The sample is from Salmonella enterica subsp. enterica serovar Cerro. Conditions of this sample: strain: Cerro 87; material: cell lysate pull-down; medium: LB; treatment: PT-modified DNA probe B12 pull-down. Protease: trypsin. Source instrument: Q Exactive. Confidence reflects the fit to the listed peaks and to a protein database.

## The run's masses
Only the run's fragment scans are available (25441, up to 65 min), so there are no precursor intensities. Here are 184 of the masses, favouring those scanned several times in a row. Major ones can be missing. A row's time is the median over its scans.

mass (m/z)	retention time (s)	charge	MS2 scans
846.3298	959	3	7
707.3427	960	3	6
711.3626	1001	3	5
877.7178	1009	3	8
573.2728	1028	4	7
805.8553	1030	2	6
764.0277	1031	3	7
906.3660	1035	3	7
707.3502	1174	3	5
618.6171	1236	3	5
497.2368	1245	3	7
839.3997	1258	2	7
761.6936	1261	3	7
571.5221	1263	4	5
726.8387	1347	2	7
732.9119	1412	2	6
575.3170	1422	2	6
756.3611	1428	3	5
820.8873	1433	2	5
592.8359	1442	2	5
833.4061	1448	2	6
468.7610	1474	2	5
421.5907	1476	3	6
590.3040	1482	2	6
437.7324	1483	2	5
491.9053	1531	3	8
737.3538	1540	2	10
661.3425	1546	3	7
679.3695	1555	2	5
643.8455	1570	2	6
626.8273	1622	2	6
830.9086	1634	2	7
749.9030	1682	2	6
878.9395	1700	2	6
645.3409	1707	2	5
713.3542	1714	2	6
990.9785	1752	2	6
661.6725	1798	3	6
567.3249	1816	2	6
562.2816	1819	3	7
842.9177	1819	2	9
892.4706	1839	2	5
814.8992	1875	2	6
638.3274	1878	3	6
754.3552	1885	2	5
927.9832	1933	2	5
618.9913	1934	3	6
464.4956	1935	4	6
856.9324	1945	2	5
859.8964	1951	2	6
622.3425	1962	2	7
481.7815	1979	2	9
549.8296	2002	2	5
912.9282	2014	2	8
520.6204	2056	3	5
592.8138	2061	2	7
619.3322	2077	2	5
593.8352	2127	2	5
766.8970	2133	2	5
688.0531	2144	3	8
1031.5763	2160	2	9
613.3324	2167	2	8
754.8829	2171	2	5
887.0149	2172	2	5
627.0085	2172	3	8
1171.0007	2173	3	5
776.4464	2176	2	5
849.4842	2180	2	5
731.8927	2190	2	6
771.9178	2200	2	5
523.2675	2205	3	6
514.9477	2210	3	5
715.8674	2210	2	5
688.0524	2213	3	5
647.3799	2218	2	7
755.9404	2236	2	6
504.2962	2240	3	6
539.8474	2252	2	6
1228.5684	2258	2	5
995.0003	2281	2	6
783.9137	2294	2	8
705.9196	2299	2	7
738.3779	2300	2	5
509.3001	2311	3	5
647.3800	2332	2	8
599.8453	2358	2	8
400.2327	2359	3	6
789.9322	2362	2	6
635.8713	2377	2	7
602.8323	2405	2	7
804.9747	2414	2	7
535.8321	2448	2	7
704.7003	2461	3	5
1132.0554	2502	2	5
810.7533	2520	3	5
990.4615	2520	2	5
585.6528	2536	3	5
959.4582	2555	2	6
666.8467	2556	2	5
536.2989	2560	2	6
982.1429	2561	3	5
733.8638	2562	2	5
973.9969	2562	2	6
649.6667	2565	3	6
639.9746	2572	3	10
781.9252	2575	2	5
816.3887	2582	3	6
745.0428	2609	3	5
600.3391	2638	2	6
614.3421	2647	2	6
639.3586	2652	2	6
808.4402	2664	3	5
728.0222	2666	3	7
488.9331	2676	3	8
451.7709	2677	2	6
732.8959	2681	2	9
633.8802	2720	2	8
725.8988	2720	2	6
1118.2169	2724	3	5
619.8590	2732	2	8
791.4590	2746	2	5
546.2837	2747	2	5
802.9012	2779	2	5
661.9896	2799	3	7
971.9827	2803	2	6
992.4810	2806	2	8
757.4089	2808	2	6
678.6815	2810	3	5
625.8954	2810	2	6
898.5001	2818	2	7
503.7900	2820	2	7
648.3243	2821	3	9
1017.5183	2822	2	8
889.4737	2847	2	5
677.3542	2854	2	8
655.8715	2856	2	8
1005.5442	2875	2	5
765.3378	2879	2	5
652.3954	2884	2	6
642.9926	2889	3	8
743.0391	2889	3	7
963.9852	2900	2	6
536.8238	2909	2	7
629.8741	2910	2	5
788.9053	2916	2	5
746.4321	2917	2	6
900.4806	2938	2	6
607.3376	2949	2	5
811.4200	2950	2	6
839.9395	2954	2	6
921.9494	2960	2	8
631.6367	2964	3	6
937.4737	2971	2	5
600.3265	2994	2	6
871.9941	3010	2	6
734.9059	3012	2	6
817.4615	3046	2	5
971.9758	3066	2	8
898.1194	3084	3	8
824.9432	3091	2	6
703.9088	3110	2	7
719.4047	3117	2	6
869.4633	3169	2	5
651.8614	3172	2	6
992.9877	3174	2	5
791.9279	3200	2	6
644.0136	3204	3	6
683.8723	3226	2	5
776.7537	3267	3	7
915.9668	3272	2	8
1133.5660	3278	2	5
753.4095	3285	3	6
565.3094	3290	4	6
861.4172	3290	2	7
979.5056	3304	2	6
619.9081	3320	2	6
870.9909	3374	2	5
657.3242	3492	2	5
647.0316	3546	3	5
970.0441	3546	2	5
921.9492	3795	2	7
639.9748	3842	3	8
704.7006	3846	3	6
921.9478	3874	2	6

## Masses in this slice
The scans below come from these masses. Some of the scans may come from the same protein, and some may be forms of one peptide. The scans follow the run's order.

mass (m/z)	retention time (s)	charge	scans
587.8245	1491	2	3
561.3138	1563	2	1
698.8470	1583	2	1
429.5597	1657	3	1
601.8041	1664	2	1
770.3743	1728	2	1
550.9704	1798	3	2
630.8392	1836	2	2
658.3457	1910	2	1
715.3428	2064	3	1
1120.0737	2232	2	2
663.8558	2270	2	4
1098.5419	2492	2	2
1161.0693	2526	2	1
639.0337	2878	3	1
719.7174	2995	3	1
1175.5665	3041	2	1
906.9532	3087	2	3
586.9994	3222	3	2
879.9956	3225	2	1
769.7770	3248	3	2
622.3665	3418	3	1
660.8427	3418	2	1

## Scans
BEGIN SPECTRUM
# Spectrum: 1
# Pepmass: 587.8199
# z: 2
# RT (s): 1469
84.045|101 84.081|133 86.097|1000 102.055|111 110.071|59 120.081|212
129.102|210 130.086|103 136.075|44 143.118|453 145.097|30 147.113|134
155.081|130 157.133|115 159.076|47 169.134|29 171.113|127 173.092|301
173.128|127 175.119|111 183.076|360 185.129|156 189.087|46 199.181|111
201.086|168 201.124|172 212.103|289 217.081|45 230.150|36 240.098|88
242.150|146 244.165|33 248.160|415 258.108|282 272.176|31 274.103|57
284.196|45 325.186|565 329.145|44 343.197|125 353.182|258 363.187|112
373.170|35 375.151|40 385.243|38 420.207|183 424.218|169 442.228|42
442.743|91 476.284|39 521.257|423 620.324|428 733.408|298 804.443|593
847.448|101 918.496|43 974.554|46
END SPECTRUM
Top candidate: EAGIAIVTGDTK
Confidence: 99%
Lower-ranked matches: none
Marked peaks:
147.113,y1+ +K
248.160,y2+ +T
363.187,y3+ +D
420.207,y4+ +G
521.257,y5+ +T
620.324,y6+ +V
733.408,y7+ +I
804.443,y8+ +A
974.554,y10+ +GI
201.086,b2+ +EA
258.108,b3+ +G
442.228,b5+ +IA
129.102,y1-H2O+
130.086,y1-NH3+
230.150,y2-H2O+
183.076,b2-H2O+
240.098,b3-H2O+
353.182,b4-H2O+
424.218,b5-H2O+
102.055,a1+
173.092,a2+
143.118,int(GI-CO)
157.133,int(IA-CO)
159.076,int(TG)
171.113,int(GI)
173.128,int(VT-CO)
185.129,int(IA)
189.087,int(DT-CO)
201.124,int(VT)
217.081,int(DT)
242.150,int(AGI)
274.103,int(TGD)
284.196,int(AIV)
373.170,int(VTGD)
375.151,int(TGDT)
385.243,int(AIVT)
84.045,imm. E-H2O
84.081,imm. K-NH3
86.097,imm. L/I

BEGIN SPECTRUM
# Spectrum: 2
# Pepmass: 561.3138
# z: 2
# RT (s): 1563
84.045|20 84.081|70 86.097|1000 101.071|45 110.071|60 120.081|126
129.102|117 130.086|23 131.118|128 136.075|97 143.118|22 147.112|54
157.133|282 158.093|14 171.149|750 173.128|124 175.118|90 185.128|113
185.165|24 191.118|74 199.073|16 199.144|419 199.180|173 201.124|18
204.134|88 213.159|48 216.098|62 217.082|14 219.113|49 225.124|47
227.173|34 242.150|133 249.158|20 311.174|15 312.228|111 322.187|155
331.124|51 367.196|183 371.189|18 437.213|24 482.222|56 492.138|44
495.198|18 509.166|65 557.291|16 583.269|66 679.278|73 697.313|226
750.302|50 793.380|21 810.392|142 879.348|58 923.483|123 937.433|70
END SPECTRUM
Top candidate: VVLINTDYGK
Confidence: 99%
Lower-ranked matches: none
Marked peaks:
147.112,y1+ +K
204.134,y2+ +G
367.196,y3+ +Y
482.222,y4+ +D
583.269,y5+ +T
697.313,y6+ +N
810.392,y7+ +I
923.483,y8+ +L
199.144,b2+ +VV
312.228,b3+ +L
129.102,y1-H2O+
130.086,y1-NH3+
793.380,y7-NH3+
171.149,a2+
185.165,int(VL-CO)
199.073,int(TD-H2O)
199.180,int(LI-CO)
213.159,int(VL)
216.098,int(NT)
217.082,int(TD)
227.173,int(LI)
331.124,int(NTD)
84.081,imm. K-NH3
86.097,imm. L/I
136.075,imm. Y

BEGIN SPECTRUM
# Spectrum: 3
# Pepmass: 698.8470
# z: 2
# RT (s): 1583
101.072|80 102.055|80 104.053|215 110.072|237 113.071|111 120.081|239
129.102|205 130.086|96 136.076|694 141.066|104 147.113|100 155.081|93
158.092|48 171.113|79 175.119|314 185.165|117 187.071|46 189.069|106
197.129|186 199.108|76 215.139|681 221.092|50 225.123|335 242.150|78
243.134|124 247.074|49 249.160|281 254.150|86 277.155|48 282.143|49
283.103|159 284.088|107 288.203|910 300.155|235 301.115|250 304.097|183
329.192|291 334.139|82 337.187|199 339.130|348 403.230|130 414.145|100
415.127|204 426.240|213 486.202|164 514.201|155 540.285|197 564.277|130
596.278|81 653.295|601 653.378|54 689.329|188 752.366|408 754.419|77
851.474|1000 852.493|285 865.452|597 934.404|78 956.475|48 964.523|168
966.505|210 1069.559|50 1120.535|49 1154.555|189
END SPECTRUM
Top candidate: ELGMDPTIHDIR
Confidence: 99%
Lower-ranked matches: none
Marked peaks:
175.119,y1+ +R
288.203,y2+ +I
403.230,y3+ +D
540.285,y4+ +H
653.378,y5+ +I
754.419,y6+ +T
851.474,y7+ +P
426.240,y7++
966.505,y8+ +D
1154.555,y10+ +GM
243.134,b2+ +EL
300.155,b3+ +G
158.092,y1-NH3+
225.123,b2-H2O+
282.143,b3-H2O+
102.055,a1+
215.139,a2+
171.113,int(LG)
189.069,int(GM)
199.108,int(PT)
247.074,int(MD)
304.097,int(GMD)
564.277,int(PTIHD)
104.053,imm. M
110.072,imm. H

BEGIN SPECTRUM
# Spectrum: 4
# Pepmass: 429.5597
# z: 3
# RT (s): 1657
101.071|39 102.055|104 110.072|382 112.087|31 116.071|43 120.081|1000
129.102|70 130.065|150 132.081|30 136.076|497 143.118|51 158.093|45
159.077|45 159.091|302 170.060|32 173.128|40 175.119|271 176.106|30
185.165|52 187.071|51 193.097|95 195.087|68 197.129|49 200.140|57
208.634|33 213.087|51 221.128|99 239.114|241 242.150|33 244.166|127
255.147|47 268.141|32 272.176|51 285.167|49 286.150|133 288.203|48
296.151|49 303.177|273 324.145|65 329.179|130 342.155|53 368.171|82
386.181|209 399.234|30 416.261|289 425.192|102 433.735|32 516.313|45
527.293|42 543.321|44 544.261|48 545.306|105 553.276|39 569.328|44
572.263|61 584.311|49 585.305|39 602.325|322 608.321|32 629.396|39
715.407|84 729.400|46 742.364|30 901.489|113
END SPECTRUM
Top candidate: FTHWLGEIQR
Confidence: 99%
Lower-ranked matches: none
Marked peaks:
175.119,y1+ +R
303.177,y2+ +Q
416.261,y3+ +I
208.634,y3++
545.306,y4+ +E
602.325,y5+ +G
715.407,y6+ +L
901.489,y7+ +W
386.181,b3+ +FTH
572.263,b4+ +W
742.364,b6+ +LG
158.093,y1-NH3+
285.167,y2-H2O+
286.150,y2-NH3+
399.234,y3-NH3+
527.293,y4-H2O+
584.311,y5-H2O+
585.305,y5-NH3+
368.171,b3-H2O+
221.128,a2+
159.077,int(GE-CO)
187.071,int(GE)
239.114,int(TH)
242.150,int(IQ)
296.151,int(HW-CO)
324.145,int(HW)
425.192,int(THW)
101.071,imm. Q
102.055,imm. E
110.072,imm. H
112.087,imm. R-NH3
120.081,imm. F
159.091,imm. W

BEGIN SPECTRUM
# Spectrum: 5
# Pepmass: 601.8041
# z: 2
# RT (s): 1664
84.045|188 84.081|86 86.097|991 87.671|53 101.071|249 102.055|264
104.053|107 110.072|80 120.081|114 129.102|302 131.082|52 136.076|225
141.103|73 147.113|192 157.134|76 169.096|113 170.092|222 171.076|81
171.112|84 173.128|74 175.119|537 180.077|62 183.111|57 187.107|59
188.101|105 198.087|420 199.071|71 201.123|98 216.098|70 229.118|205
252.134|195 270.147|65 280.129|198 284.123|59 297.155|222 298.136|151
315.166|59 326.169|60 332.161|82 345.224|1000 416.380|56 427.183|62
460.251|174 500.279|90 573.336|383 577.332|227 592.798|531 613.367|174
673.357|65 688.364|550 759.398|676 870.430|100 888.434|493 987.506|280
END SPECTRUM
Top candidate: no confident match

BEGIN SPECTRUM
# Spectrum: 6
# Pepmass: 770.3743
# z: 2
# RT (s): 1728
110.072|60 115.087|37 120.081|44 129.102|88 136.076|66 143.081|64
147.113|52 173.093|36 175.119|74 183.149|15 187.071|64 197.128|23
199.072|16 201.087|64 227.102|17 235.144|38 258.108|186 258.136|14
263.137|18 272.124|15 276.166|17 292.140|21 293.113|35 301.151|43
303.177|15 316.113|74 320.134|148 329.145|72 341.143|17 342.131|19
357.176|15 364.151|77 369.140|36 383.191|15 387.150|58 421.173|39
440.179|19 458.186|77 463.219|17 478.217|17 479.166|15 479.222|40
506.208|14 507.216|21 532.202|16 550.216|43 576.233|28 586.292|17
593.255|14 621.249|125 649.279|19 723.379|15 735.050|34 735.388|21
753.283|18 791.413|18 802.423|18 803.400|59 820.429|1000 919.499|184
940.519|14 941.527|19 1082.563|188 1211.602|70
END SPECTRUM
Top candidate: DNVEYPDFEKKR
Confidence: 50%
Lower-ranked matches: none
Marked peaks:
175.119,y1+ +R
919.499,y7+
1082.563,y8+ +Y
1211.602,y9+ +E
329.145,b3+ +DNV
458.186,b4+ +E
621.249,b5+ +Y
440.179,b4-H2O+
301.151,a3+
593.255,a5+
120.081,imm. F
136.076,imm. Y

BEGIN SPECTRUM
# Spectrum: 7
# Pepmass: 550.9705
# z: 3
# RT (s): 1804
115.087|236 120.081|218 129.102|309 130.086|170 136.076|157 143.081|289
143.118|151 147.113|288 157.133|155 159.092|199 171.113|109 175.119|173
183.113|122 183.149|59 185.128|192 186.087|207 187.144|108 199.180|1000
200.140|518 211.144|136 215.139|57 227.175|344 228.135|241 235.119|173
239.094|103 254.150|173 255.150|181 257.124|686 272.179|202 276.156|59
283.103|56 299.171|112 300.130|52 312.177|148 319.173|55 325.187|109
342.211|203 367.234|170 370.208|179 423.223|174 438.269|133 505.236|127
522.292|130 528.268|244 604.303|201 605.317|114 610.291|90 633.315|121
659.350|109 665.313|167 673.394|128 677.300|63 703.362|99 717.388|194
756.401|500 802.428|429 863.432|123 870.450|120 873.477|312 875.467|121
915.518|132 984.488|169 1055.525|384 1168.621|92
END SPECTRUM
Top candidate: AANILIANNPHVFEK
Confidence: 99%
Lower-ranked matches: none
Marked peaks:
147.113,y1+ +K
276.156,y2+ +E
423.223,y3+ +F
522.292,y4+ +V
659.350,y5+ +H
756.401,y6+ +P
870.450,y7+ +N
984.488,y8+ +N
1055.525,y9+ +A
528.268,y9++
143.081,b2+ +AA
257.124,b3+ +N
370.208,b4+ +I
129.102,y1-H2O+
130.086,y1-NH3+
115.087,a2+
342.211,a4+
299.171,int(ANI)
300.130,int(ANN)
120.081,imm. F

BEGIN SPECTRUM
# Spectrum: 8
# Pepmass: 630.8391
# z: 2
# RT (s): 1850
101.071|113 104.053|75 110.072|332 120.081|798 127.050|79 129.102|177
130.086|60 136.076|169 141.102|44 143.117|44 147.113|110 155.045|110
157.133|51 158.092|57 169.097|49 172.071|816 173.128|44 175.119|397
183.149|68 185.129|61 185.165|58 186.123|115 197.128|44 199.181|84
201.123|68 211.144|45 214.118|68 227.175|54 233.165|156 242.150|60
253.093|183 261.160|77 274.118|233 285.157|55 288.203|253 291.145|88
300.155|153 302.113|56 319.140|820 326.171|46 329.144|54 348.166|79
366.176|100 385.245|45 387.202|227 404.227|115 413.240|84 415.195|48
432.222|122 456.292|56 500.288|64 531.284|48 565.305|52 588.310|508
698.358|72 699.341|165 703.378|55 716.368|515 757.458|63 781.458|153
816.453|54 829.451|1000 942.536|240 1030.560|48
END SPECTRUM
Top candidate: GNFILQGNEIR
Confidence: 99%
Lower-ranked matches: none
Marked peaks:
175.119,y1+ +R
288.203,y2+ +I
531.284,y4+ +NE
588.310,y5+ +G
716.368,y6+ +Q
829.451,y7+ +L
942.536,y8+ +I
172.071,b2+ +GN
319.140,b3+ +F
432.222,b4+ +I
158.092,y1-NH3+
698.358,y6-H2O+
699.341,y6-NH3+
155.045,b2-NH3+
302.113,b3-NH3+
415.195,b4-NH3+
291.145,a3+
404.227,a4+
199.181,int(IL-CO)
227.175,int(IL)
233.165,int(FI-CO)
242.150,int(LQ)
261.160,int(FI)
101.071,imm. Q
120.081,imm. F

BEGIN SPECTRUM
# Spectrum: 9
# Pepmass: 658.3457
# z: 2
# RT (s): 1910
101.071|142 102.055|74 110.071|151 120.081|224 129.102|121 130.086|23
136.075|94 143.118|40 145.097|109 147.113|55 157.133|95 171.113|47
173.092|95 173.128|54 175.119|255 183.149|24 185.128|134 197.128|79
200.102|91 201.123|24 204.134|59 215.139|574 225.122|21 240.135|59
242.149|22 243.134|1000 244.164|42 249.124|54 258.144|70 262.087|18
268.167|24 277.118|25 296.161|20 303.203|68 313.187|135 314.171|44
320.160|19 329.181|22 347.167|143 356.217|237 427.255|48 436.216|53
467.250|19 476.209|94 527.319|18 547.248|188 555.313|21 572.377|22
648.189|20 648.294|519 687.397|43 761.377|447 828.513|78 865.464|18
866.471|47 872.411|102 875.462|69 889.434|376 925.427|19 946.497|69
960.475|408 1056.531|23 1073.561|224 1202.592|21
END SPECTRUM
Top candidate: LELAQLTAEGDR
Confidence: 99%
Lower-ranked matches: none
Marked peaks:
175.119,y1+ +R
347.167,y3+ +GD
476.209,y4+ +E
547.248,y5+ +A
648.294,y6+ +T
761.377,y7+ +L
889.434,y8+ +Q
960.475,y9+ +A
1073.561,y10+ +L
1202.592,y11+ +E
243.134,b2+ +LE
356.217,b3+ +L
427.255,b4+ +A
555.313,b5+ +Q
872.411,y8-NH3+
436.216,y8-H2O++
1056.531,y10-NH3+
225.122,b2-H2O+
215.139,a2+
527.319,a5+
145.097,int(TA-CO)
157.133,int(LA-CO)
173.092,int(TA)
185.128,int(LA)
200.102,int(AQ)
242.149,int(QL)
296.161,int(ELA-H2O)
313.187,int(LAQ)
314.171,int(ELA)
101.071,imm. Q
102.055,imm. E

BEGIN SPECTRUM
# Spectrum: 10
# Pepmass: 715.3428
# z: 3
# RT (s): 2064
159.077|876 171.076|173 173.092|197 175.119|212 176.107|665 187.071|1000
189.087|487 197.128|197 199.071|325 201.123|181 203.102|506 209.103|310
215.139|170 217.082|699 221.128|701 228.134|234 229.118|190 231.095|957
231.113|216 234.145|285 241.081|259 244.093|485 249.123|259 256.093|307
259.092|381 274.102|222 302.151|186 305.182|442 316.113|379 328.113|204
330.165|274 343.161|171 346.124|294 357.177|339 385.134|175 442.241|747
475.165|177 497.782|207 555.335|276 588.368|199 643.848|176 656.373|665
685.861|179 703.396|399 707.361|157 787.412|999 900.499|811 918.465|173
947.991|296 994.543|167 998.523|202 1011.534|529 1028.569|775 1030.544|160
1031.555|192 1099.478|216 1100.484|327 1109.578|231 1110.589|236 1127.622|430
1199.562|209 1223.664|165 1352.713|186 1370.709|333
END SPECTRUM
Top candidate: GESEEELDQVQLMTLHASK
Confidence: 99%
Lower-ranked matches: none
Marked peaks:
234.145,y2+ +SK
305.182,y3+ +A
442.241,y4+ +H
656.373,y6+ +TL
787.412,y7+ +M
900.499,y8+ +L
1127.622,y10+ +VQ
1370.709,y12+ +DQ
685.861,y12++
187.071,b2+ +GE
274.102,b3+ +S
1011.534,y9-NH3+
1110.589,y10-NH3+
256.093,b3-H2O+
385.134,b4-H2O+
159.077,a2+
189.087,int(ES-CO)
197.128,int(TL-H2O)
199.071,int(ES-H2O)
201.123,int(LD-CO)
209.103,int(HA)
215.139,int(TL)
217.082,int(ES)
228.134,int(QV)
229.118,int(LD)
241.081,int(EE-H2O)
244.093,int(DQ)
259.092,int(EE)
328.113,int(ESE-H2O)
343.161,int(DQV)
346.124,int(ESE)
357.177,int(LDQ)
475.165,int(ESEE)

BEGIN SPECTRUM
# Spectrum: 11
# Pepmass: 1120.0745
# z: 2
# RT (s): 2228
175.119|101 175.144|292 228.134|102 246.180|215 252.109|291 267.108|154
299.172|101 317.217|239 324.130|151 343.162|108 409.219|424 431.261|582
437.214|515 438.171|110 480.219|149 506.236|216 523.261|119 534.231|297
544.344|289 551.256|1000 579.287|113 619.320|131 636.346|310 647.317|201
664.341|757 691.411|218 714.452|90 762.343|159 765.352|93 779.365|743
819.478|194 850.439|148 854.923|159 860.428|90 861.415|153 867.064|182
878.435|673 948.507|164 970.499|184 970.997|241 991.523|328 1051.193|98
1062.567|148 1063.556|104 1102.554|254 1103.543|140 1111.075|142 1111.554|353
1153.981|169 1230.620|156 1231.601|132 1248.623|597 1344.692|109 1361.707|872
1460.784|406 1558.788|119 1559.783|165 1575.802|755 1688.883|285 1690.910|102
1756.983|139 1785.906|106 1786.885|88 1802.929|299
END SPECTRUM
Top candidate: unidentified

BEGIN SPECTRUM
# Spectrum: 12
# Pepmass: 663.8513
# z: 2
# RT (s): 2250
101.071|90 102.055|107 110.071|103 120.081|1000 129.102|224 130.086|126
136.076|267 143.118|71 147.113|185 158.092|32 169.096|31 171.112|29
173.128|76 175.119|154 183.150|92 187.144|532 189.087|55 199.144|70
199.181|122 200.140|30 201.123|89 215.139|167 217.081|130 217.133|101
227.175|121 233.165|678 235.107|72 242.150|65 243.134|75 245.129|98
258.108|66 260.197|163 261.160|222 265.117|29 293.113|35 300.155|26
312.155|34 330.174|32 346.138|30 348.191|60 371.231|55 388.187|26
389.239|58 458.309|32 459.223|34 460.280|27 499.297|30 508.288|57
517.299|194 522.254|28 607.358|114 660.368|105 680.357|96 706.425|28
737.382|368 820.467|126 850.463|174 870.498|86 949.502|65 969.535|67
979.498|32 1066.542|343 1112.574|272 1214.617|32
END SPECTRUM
Top candidate: LFSELGYGAELK
Confidence: 99%
Lower-ranked matches: none
Marked peaks:
147.113,y1+ +K
260.197,y2+ +L
389.239,y3+ +E
460.280,y4+ +A
517.299,y5+ +G
680.357,y6+ +Y
737.382,y7+ +G
850.463,y8+ +L
979.498,y9+ +E
1066.542,y10+ +S
261.160,b2+ +LF
348.191,b3+ +S
129.102,y1-H2O+
130.086,y1-NH3+
371.231,y3-H2O+
459.223,b4-H2O+
233.165,a2+
143.118,int(LG-CO)
171.112,int(LG)
189.087,int(SE-CO)
217.081,int(SE)
235.107,int(FS)
243.134,int(EL)
258.108,int(GAE)
300.155,int(ELG)
102.055,imm. E
120.081,imm. F
136.076,imm. Y
Likely co-fragmented peptide: TIYENVVYGLR/2 at m/z 663.86, with y1+ 175.119, b2+ 215.139, y4+ 508.288, y5+ 607.358, y6+ 706.425, y7+ 820.467, y9+ 1112.574

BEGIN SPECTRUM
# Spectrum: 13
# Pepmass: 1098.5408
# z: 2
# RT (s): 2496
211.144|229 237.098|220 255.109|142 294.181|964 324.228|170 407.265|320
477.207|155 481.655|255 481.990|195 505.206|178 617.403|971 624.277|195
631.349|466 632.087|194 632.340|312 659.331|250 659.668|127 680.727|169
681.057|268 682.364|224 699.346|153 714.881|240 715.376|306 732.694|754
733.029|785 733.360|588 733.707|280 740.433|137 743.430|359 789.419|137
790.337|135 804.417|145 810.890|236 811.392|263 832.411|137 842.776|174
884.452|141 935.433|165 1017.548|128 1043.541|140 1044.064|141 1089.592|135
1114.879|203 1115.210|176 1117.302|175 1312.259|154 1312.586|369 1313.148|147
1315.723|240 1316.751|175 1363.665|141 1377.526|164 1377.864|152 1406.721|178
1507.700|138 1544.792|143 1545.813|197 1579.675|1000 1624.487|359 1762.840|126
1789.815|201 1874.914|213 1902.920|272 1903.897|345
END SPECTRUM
Top candidate: no peptide assigned

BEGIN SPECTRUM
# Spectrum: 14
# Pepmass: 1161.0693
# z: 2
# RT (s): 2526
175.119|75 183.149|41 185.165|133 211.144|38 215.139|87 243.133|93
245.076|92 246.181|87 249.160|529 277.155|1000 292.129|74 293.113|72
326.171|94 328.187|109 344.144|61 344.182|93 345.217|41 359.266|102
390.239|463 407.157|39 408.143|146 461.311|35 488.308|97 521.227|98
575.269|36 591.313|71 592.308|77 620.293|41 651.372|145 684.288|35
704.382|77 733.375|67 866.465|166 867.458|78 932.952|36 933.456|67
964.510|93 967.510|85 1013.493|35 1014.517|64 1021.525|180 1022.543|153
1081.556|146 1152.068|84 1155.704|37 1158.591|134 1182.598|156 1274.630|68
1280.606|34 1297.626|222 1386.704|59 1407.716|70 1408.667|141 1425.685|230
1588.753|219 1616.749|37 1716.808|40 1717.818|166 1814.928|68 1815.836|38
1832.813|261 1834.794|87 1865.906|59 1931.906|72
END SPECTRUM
Top candidate: YLLVDEYQDTNTSQYELVK
Confidence: 90%
Lower-ranked matches: none
Marked peaks:
246.181,y2+ +VK
359.266,y3+ +L
488.308,y4+ +E
651.372,y5+ +Y
866.465,y7+ +SQ
967.510,y8+ +T
1081.556,y9+ +N
1182.598,y10+ +T
1297.626,y11+ +D
1425.685,y12+ +Q
1588.753,y13+ +Y
1832.813,y15+ +DE
1931.906,y16+ +V
277.155,b2+ +YL
390.239,b3+ +L
733.375,b6+ +VDE
1280.606,y11-NH3+
1408.667,y12-NH3+
249.160,a2+
1152.068,precursor-H2O++
215.139,int(EL-CO)
243.133,int(EL)
245.076,int(DE)
292.129,int(YQ)
293.113,int(EY)
328.187,int(LVD)
344.144,int(VDE)
407.157,int(YQD)
408.143,int(DEY)

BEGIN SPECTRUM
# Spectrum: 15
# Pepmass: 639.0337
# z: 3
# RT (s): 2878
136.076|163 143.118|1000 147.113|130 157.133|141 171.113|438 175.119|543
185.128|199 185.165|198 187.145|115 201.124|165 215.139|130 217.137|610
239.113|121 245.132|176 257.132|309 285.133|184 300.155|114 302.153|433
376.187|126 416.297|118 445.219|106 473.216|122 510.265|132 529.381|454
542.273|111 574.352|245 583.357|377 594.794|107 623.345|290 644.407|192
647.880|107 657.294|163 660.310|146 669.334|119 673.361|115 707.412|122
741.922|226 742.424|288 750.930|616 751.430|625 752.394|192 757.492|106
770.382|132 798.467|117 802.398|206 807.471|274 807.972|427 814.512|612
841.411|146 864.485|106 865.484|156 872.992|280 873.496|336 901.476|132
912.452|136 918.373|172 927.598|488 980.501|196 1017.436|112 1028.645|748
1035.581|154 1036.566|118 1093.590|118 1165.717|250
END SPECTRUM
Top candidate: GLMISTFHTLGLDIIKR
Confidence: 99%
Lower-ranked matches: none
Marked peaks:
175.119,y1+ +R
416.297,y3+ +IK
529.381,y4+ +I
644.407,y5+ +D
757.492,y6+ +L
814.512,y7+ +G
927.598,y8+ +L
1028.645,y9+ +T
583.357,y10++ +H
707.412,y12++ +TF
750.930,y13++ +S
807.471,y14++ +I
872.992,y15++ +M
171.113,b2+ +GL
302.153,b3+ +M
574.352,y10-H2O++
647.880,y11-H2O++
741.922,y13-H2O++
798.467,y14-H2O++
864.485,y15-NH3++
143.118,a2+
187.145,int(TL-CO)
201.124,int(IS)
215.139,int(TL)
217.137,int(LM-CO)
239.113,int(HT)
245.132,int(LM)
285.133,int(FH)
473.216,int(STFH)
742.424,y13-H2O++ M+1
751.430,y13++ M+1
807.972,y14++ M+1
873.496,y15++ M+1

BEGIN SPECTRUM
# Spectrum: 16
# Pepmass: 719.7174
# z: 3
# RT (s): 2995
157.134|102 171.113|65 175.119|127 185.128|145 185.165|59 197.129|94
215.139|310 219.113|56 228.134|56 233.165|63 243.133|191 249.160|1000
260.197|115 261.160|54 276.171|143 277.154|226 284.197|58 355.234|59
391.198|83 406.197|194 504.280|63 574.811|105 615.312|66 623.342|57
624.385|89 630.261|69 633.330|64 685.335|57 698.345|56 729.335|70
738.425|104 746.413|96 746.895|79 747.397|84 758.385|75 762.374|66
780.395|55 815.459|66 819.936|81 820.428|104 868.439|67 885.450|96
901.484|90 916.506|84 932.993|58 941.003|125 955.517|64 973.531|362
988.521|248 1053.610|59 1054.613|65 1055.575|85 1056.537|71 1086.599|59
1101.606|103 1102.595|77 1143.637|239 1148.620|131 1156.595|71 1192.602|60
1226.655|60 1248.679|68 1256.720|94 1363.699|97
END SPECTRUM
Top candidate: YIEIFKDFLSYNHQVIK
Confidence: 99%
Lower-ranked matches: none
Marked peaks:
260.197,y2+ +IK
624.385,y5+ +HQV
738.425,y6+ +N
901.484,y7+ +Y
988.521,y8+ +S
1101.606,y9+ +L
1248.679,y10+ +F
1363.699,y11+ +D
819.936,y13++ +FK
941.003,y15++ +EI
277.154,b2+ +YI
406.197,b3+ +E
1056.537,b8+
758.385,b12-H2O++
249.160,a2+
391.198,int(FKD)
504.280,int(IFKD)

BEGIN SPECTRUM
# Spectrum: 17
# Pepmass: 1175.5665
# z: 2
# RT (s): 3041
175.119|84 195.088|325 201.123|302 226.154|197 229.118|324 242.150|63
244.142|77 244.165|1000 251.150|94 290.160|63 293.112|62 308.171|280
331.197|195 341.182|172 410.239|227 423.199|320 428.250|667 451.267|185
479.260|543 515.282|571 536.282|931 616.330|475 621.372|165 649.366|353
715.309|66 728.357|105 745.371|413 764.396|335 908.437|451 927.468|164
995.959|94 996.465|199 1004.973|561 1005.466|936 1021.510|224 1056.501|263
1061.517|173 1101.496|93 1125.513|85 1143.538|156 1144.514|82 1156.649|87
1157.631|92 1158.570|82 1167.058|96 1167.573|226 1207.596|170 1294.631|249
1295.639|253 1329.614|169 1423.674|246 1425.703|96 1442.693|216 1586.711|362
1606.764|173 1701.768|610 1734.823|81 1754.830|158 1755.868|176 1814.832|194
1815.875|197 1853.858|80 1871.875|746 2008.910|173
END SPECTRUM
Top candidate: DLIHGIDYESWLYETSPSPK
Confidence: 99%
Lower-ranked matches: none
Marked peaks:
244.165,y2+ +PK
331.197,y3+ +S
428.250,y4+ +P
515.282,y5+ +S
616.330,y6+ +T
745.371,y7+ +E
908.437,y8+ +Y
1021.510,y9+ +L
1207.596,y10+ +W
1294.631,y11+ +S
1423.674,y12+ +E
1701.768,y14+ +DY
1814.832,y15+ +I
1871.875,y16+ +G
2008.910,y17+ +H
1004.973,y17++
1061.517,y18++ +I
229.118,b2+ +DL
479.260,b4+ +IH
536.282,b5+ +G
649.366,b6+ +I
764.396,b7+ +D
1056.501,b9+ +YE
1143.538,b10+ +S
1329.614,b11+ +W
1442.693,b12+ +L
226.154,y2-H2O+
410.239,y4-H2O+
1853.858,y16-H2O+
995.959,y17-H2O++
996.465,y17-NH3++
1125.513,b10-H2O+
201.123,a2+
451.267,a4+
621.372,a6+
1167.058,precursor-NH3++
195.088,int(HG)
251.150,int(IH)
293.112,int(YE)
308.171,int(IHG)
423.199,int(HGID)
1295.639,y11+ M+1

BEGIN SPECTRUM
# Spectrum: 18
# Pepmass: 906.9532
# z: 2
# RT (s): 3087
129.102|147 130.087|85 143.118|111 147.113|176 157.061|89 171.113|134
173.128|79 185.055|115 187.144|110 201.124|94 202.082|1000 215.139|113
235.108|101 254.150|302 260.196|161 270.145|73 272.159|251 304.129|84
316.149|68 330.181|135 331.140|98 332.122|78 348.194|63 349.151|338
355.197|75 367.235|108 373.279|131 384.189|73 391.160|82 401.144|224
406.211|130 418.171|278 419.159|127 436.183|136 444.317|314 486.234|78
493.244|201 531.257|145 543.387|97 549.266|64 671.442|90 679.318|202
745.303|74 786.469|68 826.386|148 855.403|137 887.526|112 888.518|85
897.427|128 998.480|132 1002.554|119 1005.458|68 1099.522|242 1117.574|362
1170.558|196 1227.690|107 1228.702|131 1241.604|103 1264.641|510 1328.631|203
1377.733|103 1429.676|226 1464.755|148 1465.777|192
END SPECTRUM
Top candidate: SNFSLFDDTDQVALLK
Confidence: 99%
Lower-ranked matches: none
Marked peaks:
147.113,y1+ +K
260.196,y2+ +L
373.279,y3+ +L
444.317,y4+ +A
543.387,y5+ +V
671.442,y6+ +Q
786.469,y7+ +D
887.526,y8+ +T
1002.554,y9+ +D
1117.574,y10+ +D
1264.641,y11+ +F
1377.733,y12+ +L
1464.755,y13+ +S
202.082,b2+ +SN
349.151,b3+ +F
436.183,b4+ +S
549.266,b5+ +L
129.102,y1-H2O+
130.087,y1-NH3+
185.055,b2-NH3+
331.140,b3-H2O+
332.122,b3-NH3+
418.171,b4-H2O+
419.159,b4-NH3+
531.257,b5-H2O+
143.118,int(VA-CO)
171.113,int(VA)
173.128,int(SL-CO)
201.124,int(SL)
235.108,int(FS)
330.181,int(FSL-H2O)
348.194,int(FSL)

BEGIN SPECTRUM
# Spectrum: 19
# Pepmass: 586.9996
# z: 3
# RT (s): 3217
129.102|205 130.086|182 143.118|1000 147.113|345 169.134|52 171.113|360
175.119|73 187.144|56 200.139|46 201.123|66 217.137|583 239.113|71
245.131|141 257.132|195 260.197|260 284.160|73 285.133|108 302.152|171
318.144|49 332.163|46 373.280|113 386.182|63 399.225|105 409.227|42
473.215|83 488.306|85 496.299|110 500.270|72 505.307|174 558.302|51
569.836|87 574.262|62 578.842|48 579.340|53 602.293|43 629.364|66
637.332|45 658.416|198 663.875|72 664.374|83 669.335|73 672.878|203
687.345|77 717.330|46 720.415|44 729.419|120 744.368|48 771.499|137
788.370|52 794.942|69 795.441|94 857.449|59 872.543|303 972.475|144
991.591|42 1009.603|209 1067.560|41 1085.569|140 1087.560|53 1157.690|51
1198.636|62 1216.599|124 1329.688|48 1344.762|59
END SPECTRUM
Relative to scan 15, the neutral mass is about 156.10 Da lighter. Recurring here: scan 15's b2+ and b3+. Moved by the same mass: scan 15's y3+ to 260.197 (y2+ here), y4+ to 373.280 (y3+ here), y5+ to 488.306 (y4+ here), y7+ to 658.416 (y6+ here), y8+ to 771.499 (y7+ here).
Top candidate: GLMISTFHTLGLDIIK
Confidence: 99%
Lower-ranked matches: none
Marked peaks:
147.113,y1+ +K
260.197,y2+ +I
373.280,y3+ +I
187.144,y3++
488.306,y4+ +D
658.416,y6+ +GL
771.499,y7+ +L
872.543,y8+ +T
1009.603,y9+ +H
505.307,y9++
578.842,y10++ +F
629.364,y11++ +T
1344.762,y12+ +S
672.878,y12++
729.419,y13++ +I
794.942,y14++ +M
171.113,b2+ +GL
302.152,b3+ +M
129.102,y1-H2O+
130.086,y1-NH3+
991.591,y9-H2O+
496.299,y9-H2O++
569.836,y10-H2O++
663.875,y12-H2O++
664.374,y12-NH3++
720.415,y13-H2O++
143.118,a2+
201.123,int(IS)
217.137,int(LM-CO)
239.113,int(HT)
245.131,int(LM)
285.133,int(FH)
332.163,int(MIS)
386.182,int(TFH)
399.225,int(LGLD)
473.215,int(STFH)
579.340,y10++ M+1
795.441,y14++ M+1

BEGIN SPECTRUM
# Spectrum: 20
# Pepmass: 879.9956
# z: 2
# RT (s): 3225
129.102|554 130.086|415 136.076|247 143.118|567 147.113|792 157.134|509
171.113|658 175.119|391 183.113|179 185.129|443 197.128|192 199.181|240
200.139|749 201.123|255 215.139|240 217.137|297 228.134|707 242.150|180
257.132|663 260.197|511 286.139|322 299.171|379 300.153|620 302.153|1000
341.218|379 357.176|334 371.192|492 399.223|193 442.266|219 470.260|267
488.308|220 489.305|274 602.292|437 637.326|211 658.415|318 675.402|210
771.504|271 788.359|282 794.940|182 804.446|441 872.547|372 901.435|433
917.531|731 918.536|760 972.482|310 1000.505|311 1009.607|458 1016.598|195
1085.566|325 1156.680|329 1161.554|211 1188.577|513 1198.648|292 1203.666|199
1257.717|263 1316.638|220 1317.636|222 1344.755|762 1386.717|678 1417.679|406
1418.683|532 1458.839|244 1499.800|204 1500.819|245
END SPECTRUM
The same neutral mass as scan 19, at another charge and at about the same time. Shared peaks include that scan's y2+, y4+, y6+, y7+, y8+, y9+, y12+ and y14++.
Top candidate: GLMISTFHTLGLDIIK
Confidence: 99%
Lower-ranked matches: none
Marked peaks:
147.113,y1+ +K
260.197,y2+ +I
488.308,y4+ +DI
658.415,y6+ +GL
771.504,y7+ +L
872.547,y8+ +T
1009.607,y9+ +H
1156.680,y10+ +F
1257.717,y11+ +T
1344.755,y12+ +S
794.940,y14++ +MI
171.113,b2+ +GL
302.153,b3+ +M
1386.717,b13+
1499.800,b14+ +I
129.102,y1-H2O+
130.086,y1-NH3+
143.118,a2+
286.139,int(GLD)
399.223,int(LGLD)
Likely co-fragmented peptide: NLLTQGMVVAETYYR/2 at m/z 879.45, with y1+ 175.119, b2+ 228.134, b3+ 341.218, b4+ 442.266, y4+ 602.292, y8+ 1000.505, y10+ 1188.577, y11+ 1316.638, y12+ 1417.679

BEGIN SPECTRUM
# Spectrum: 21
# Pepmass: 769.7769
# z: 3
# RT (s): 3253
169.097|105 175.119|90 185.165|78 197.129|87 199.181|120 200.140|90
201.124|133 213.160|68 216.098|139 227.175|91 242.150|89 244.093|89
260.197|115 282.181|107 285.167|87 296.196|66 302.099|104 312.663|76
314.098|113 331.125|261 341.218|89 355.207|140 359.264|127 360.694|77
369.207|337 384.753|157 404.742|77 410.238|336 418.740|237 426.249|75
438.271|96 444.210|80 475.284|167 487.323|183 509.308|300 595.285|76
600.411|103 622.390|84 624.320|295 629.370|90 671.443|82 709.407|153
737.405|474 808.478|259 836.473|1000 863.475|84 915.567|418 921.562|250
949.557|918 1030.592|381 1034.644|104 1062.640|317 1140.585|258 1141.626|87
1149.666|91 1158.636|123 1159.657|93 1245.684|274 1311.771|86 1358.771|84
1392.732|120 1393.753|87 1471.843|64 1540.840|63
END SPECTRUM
Top candidate: GARPQNLVLLSQDFPALQVIK
Confidence: 99%
Lower-ranked matches: none
Marked peaks:
260.197,y2+ +IK
359.264,y3+ +V
487.323,y4+ +Q
600.411,y5+ +L
671.443,y6+ +A
384.753,y7++ +P
915.567,y8+ +F
1030.592,y9+ +D
1245.684,y11+ +SQ
1358.771,y12+ +L
1471.843,y13+ +L
285.167,b3+ +GAR
624.320,b6+ +PQN
312.663,b6++
737.405,b7+ +L
369.207,b7++
836.473,b8+ +V
418.740,b8++
949.557,b9+ +L
475.284,b9++
1062.640,b10+ +L
1149.666,b11+ +S
1141.626,y10-NH3+
360.694,b7-NH3++
709.407,a7+
808.478,a8+
921.562,a9+
1034.644,a10+
169.097,int(PA)
185.165,int(LV-CO)
199.181,int(LL-CO)
201.124,int(LS)
213.160,int(LV)
216.098,int(SQ)
227.175,int(LL)
242.150,int(LQ)
244.093,int(QD)
282.181,int(PAL)
331.125,int(SQD)
341.218,int(LQV)
410.238,int(PALQ)
444.210,int(LSQD)
509.308,int(PALQV)
622.390,int(PALQVI)

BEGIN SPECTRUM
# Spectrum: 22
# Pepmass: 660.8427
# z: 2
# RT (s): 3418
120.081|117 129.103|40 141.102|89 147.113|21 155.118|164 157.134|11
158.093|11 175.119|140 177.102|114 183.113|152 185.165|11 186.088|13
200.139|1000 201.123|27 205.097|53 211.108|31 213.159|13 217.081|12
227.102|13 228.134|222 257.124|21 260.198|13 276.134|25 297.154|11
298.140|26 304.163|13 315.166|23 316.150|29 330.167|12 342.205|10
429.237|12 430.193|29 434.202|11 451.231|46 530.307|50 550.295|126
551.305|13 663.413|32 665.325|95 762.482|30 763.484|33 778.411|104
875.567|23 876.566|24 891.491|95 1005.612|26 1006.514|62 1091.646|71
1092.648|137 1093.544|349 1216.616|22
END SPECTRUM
Top candidate: NISDLLDVFER
Confidence: 99%
Lower-ranked matches: none
Marked peaks:
175.119,y1+ +R
304.163,y2+ +E
451.231,y3+ +F
550.295,y4+ +V
665.325,y5+ +D
778.411,y6+ +L
891.491,y7+ +L
1006.514,y8+ +D
1093.544,y9+ +S
228.134,b2+ +NI
315.166,b3+ +S
430.193,b4+ +D
158.093,y1-NH3+
434.202,y3-NH3+
211.108,b2-NH3+
297.154,b3-H2O+
298.140,b3-NH3+
200.139,a2+
183.113,int(IS-H2O)
201.123,int(IS)
316.150,int(ISD)
342.205,int(DLL)
429.237,int(ISDL)
120.081,imm. F

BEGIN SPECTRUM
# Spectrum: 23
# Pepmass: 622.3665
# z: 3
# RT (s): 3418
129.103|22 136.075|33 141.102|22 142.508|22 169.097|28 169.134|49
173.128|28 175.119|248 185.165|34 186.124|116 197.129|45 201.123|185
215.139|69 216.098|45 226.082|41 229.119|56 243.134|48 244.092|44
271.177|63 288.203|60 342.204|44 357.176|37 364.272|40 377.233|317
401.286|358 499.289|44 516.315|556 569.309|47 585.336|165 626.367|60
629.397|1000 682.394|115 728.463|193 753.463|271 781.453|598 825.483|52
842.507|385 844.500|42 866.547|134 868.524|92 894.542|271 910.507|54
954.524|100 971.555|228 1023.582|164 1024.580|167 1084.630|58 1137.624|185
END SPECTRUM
Top candidate: LSLRDPVLENVIDIIR
Confidence: 99%
Lower-ranked matches: none
Marked peaks:
175.119,y1+ +R
288.203,y2+ +I
401.286,y3+ +I
516.315,y4+ +D
629.397,y5+ +I
728.463,y6+ +V
842.507,y7+ +N
971.555,y8+ +E
1084.630,y9+ +L
201.123,b2+ +LS
585.336,b5+ +LRD
682.394,b6+ +P
781.453,b7+ +V
894.542,b8+ +L
1023.582,b9+ +E
1137.624,b10+ +N
569.309,b10++
271.177,y2-NH3+
499.289,y4-NH3+
825.483,y7-NH3+
954.524,y8-NH3+
173.128,a2+
753.463,a7+
866.547,a8+
169.134,int(PV-CO)
197.129,int(PV)
215.139,int(LE-CO)
216.098,int(EN-CO)
226.082,int(EN-H2O)
229.119,int(ID)
243.134,int(LE)
244.092,int(EN)
342.204,int(VLE)
357.176,int(LEN)
1024.580,b9+ M+1

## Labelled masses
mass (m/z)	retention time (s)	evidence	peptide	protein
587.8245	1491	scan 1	EAGIAIVTGDTK	hypE
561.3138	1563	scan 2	VVLINTDYGK	waaY
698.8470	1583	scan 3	ELGMDPTIHDIR	glyQ
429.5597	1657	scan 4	FTHWLGEIQR	rep
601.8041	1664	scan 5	unknown	-
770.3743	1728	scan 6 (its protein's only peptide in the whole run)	DNVEYPDFEKKR (only a guess)	DUF3829 domain-containing protein (A0A626QZL6), if the peptide is right (rests on one peptide)
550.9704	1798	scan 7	AANILIANNPHVFEK	rep
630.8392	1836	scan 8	GNFILQGNEIR	waaY
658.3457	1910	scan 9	LELAQLTAEGDR	hypE
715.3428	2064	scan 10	GESEEELDQVQLMTLHASK	rep
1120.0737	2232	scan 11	unknown	-
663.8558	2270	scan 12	LFSELGYGAELK	rep
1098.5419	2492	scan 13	unknown	-
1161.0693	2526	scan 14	YLLVDEYQDTNTSQYELVK	rep
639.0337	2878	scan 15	GLMISTFHTLGLDIIKR	rep
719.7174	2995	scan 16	YIEIFKDFLSYNHQVIK	waaY
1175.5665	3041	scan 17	DLIHGIDYESWLYETSPSPK	rep
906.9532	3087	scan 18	SNFSLFDDTDQVALLK	rep
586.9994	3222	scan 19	GLMISTFHTLGLDIIK	rep
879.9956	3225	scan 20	GLMISTFHTLGLDIIK	rep
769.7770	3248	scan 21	GARPQNLVLLSQDFPALQVIK	rep
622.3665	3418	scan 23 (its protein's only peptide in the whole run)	LSLRDPVLENVIDIIR	DNA-binding transcriptional regulator (A0A2T9QAB0) (rests on one peptide)
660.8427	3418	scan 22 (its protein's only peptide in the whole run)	NISDLLDVFER	zapD (rests on one peptide)

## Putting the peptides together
- Scans 1 and 9: 2 peptides of Hydrogenase expression/formation protein HypE (hypE, A0A2T9Q6U2). These scans cover residues 41-52 and 122-133 of its 336 residues.
- Scans 2, 8 and 16: 3 peptides of Lipopolysaccharide core heptose(II) kinase WaaY (waaY, P26472). These scans cover residues 21-37, 47-56 and 164-174 of its 232 residues.
- Scans 4, 7, 10, 12, 14, 15, 17, 18, 19, 20 and 21: 10 peptides of ATP-dependent DNA helicase Rep (rep, Q9L6S1). These scans cover residues 78-94, 103-118, 210-228, 252-272, 286-300, 302-313, 456-465, 477-496 and 543-561 of its 674 residues.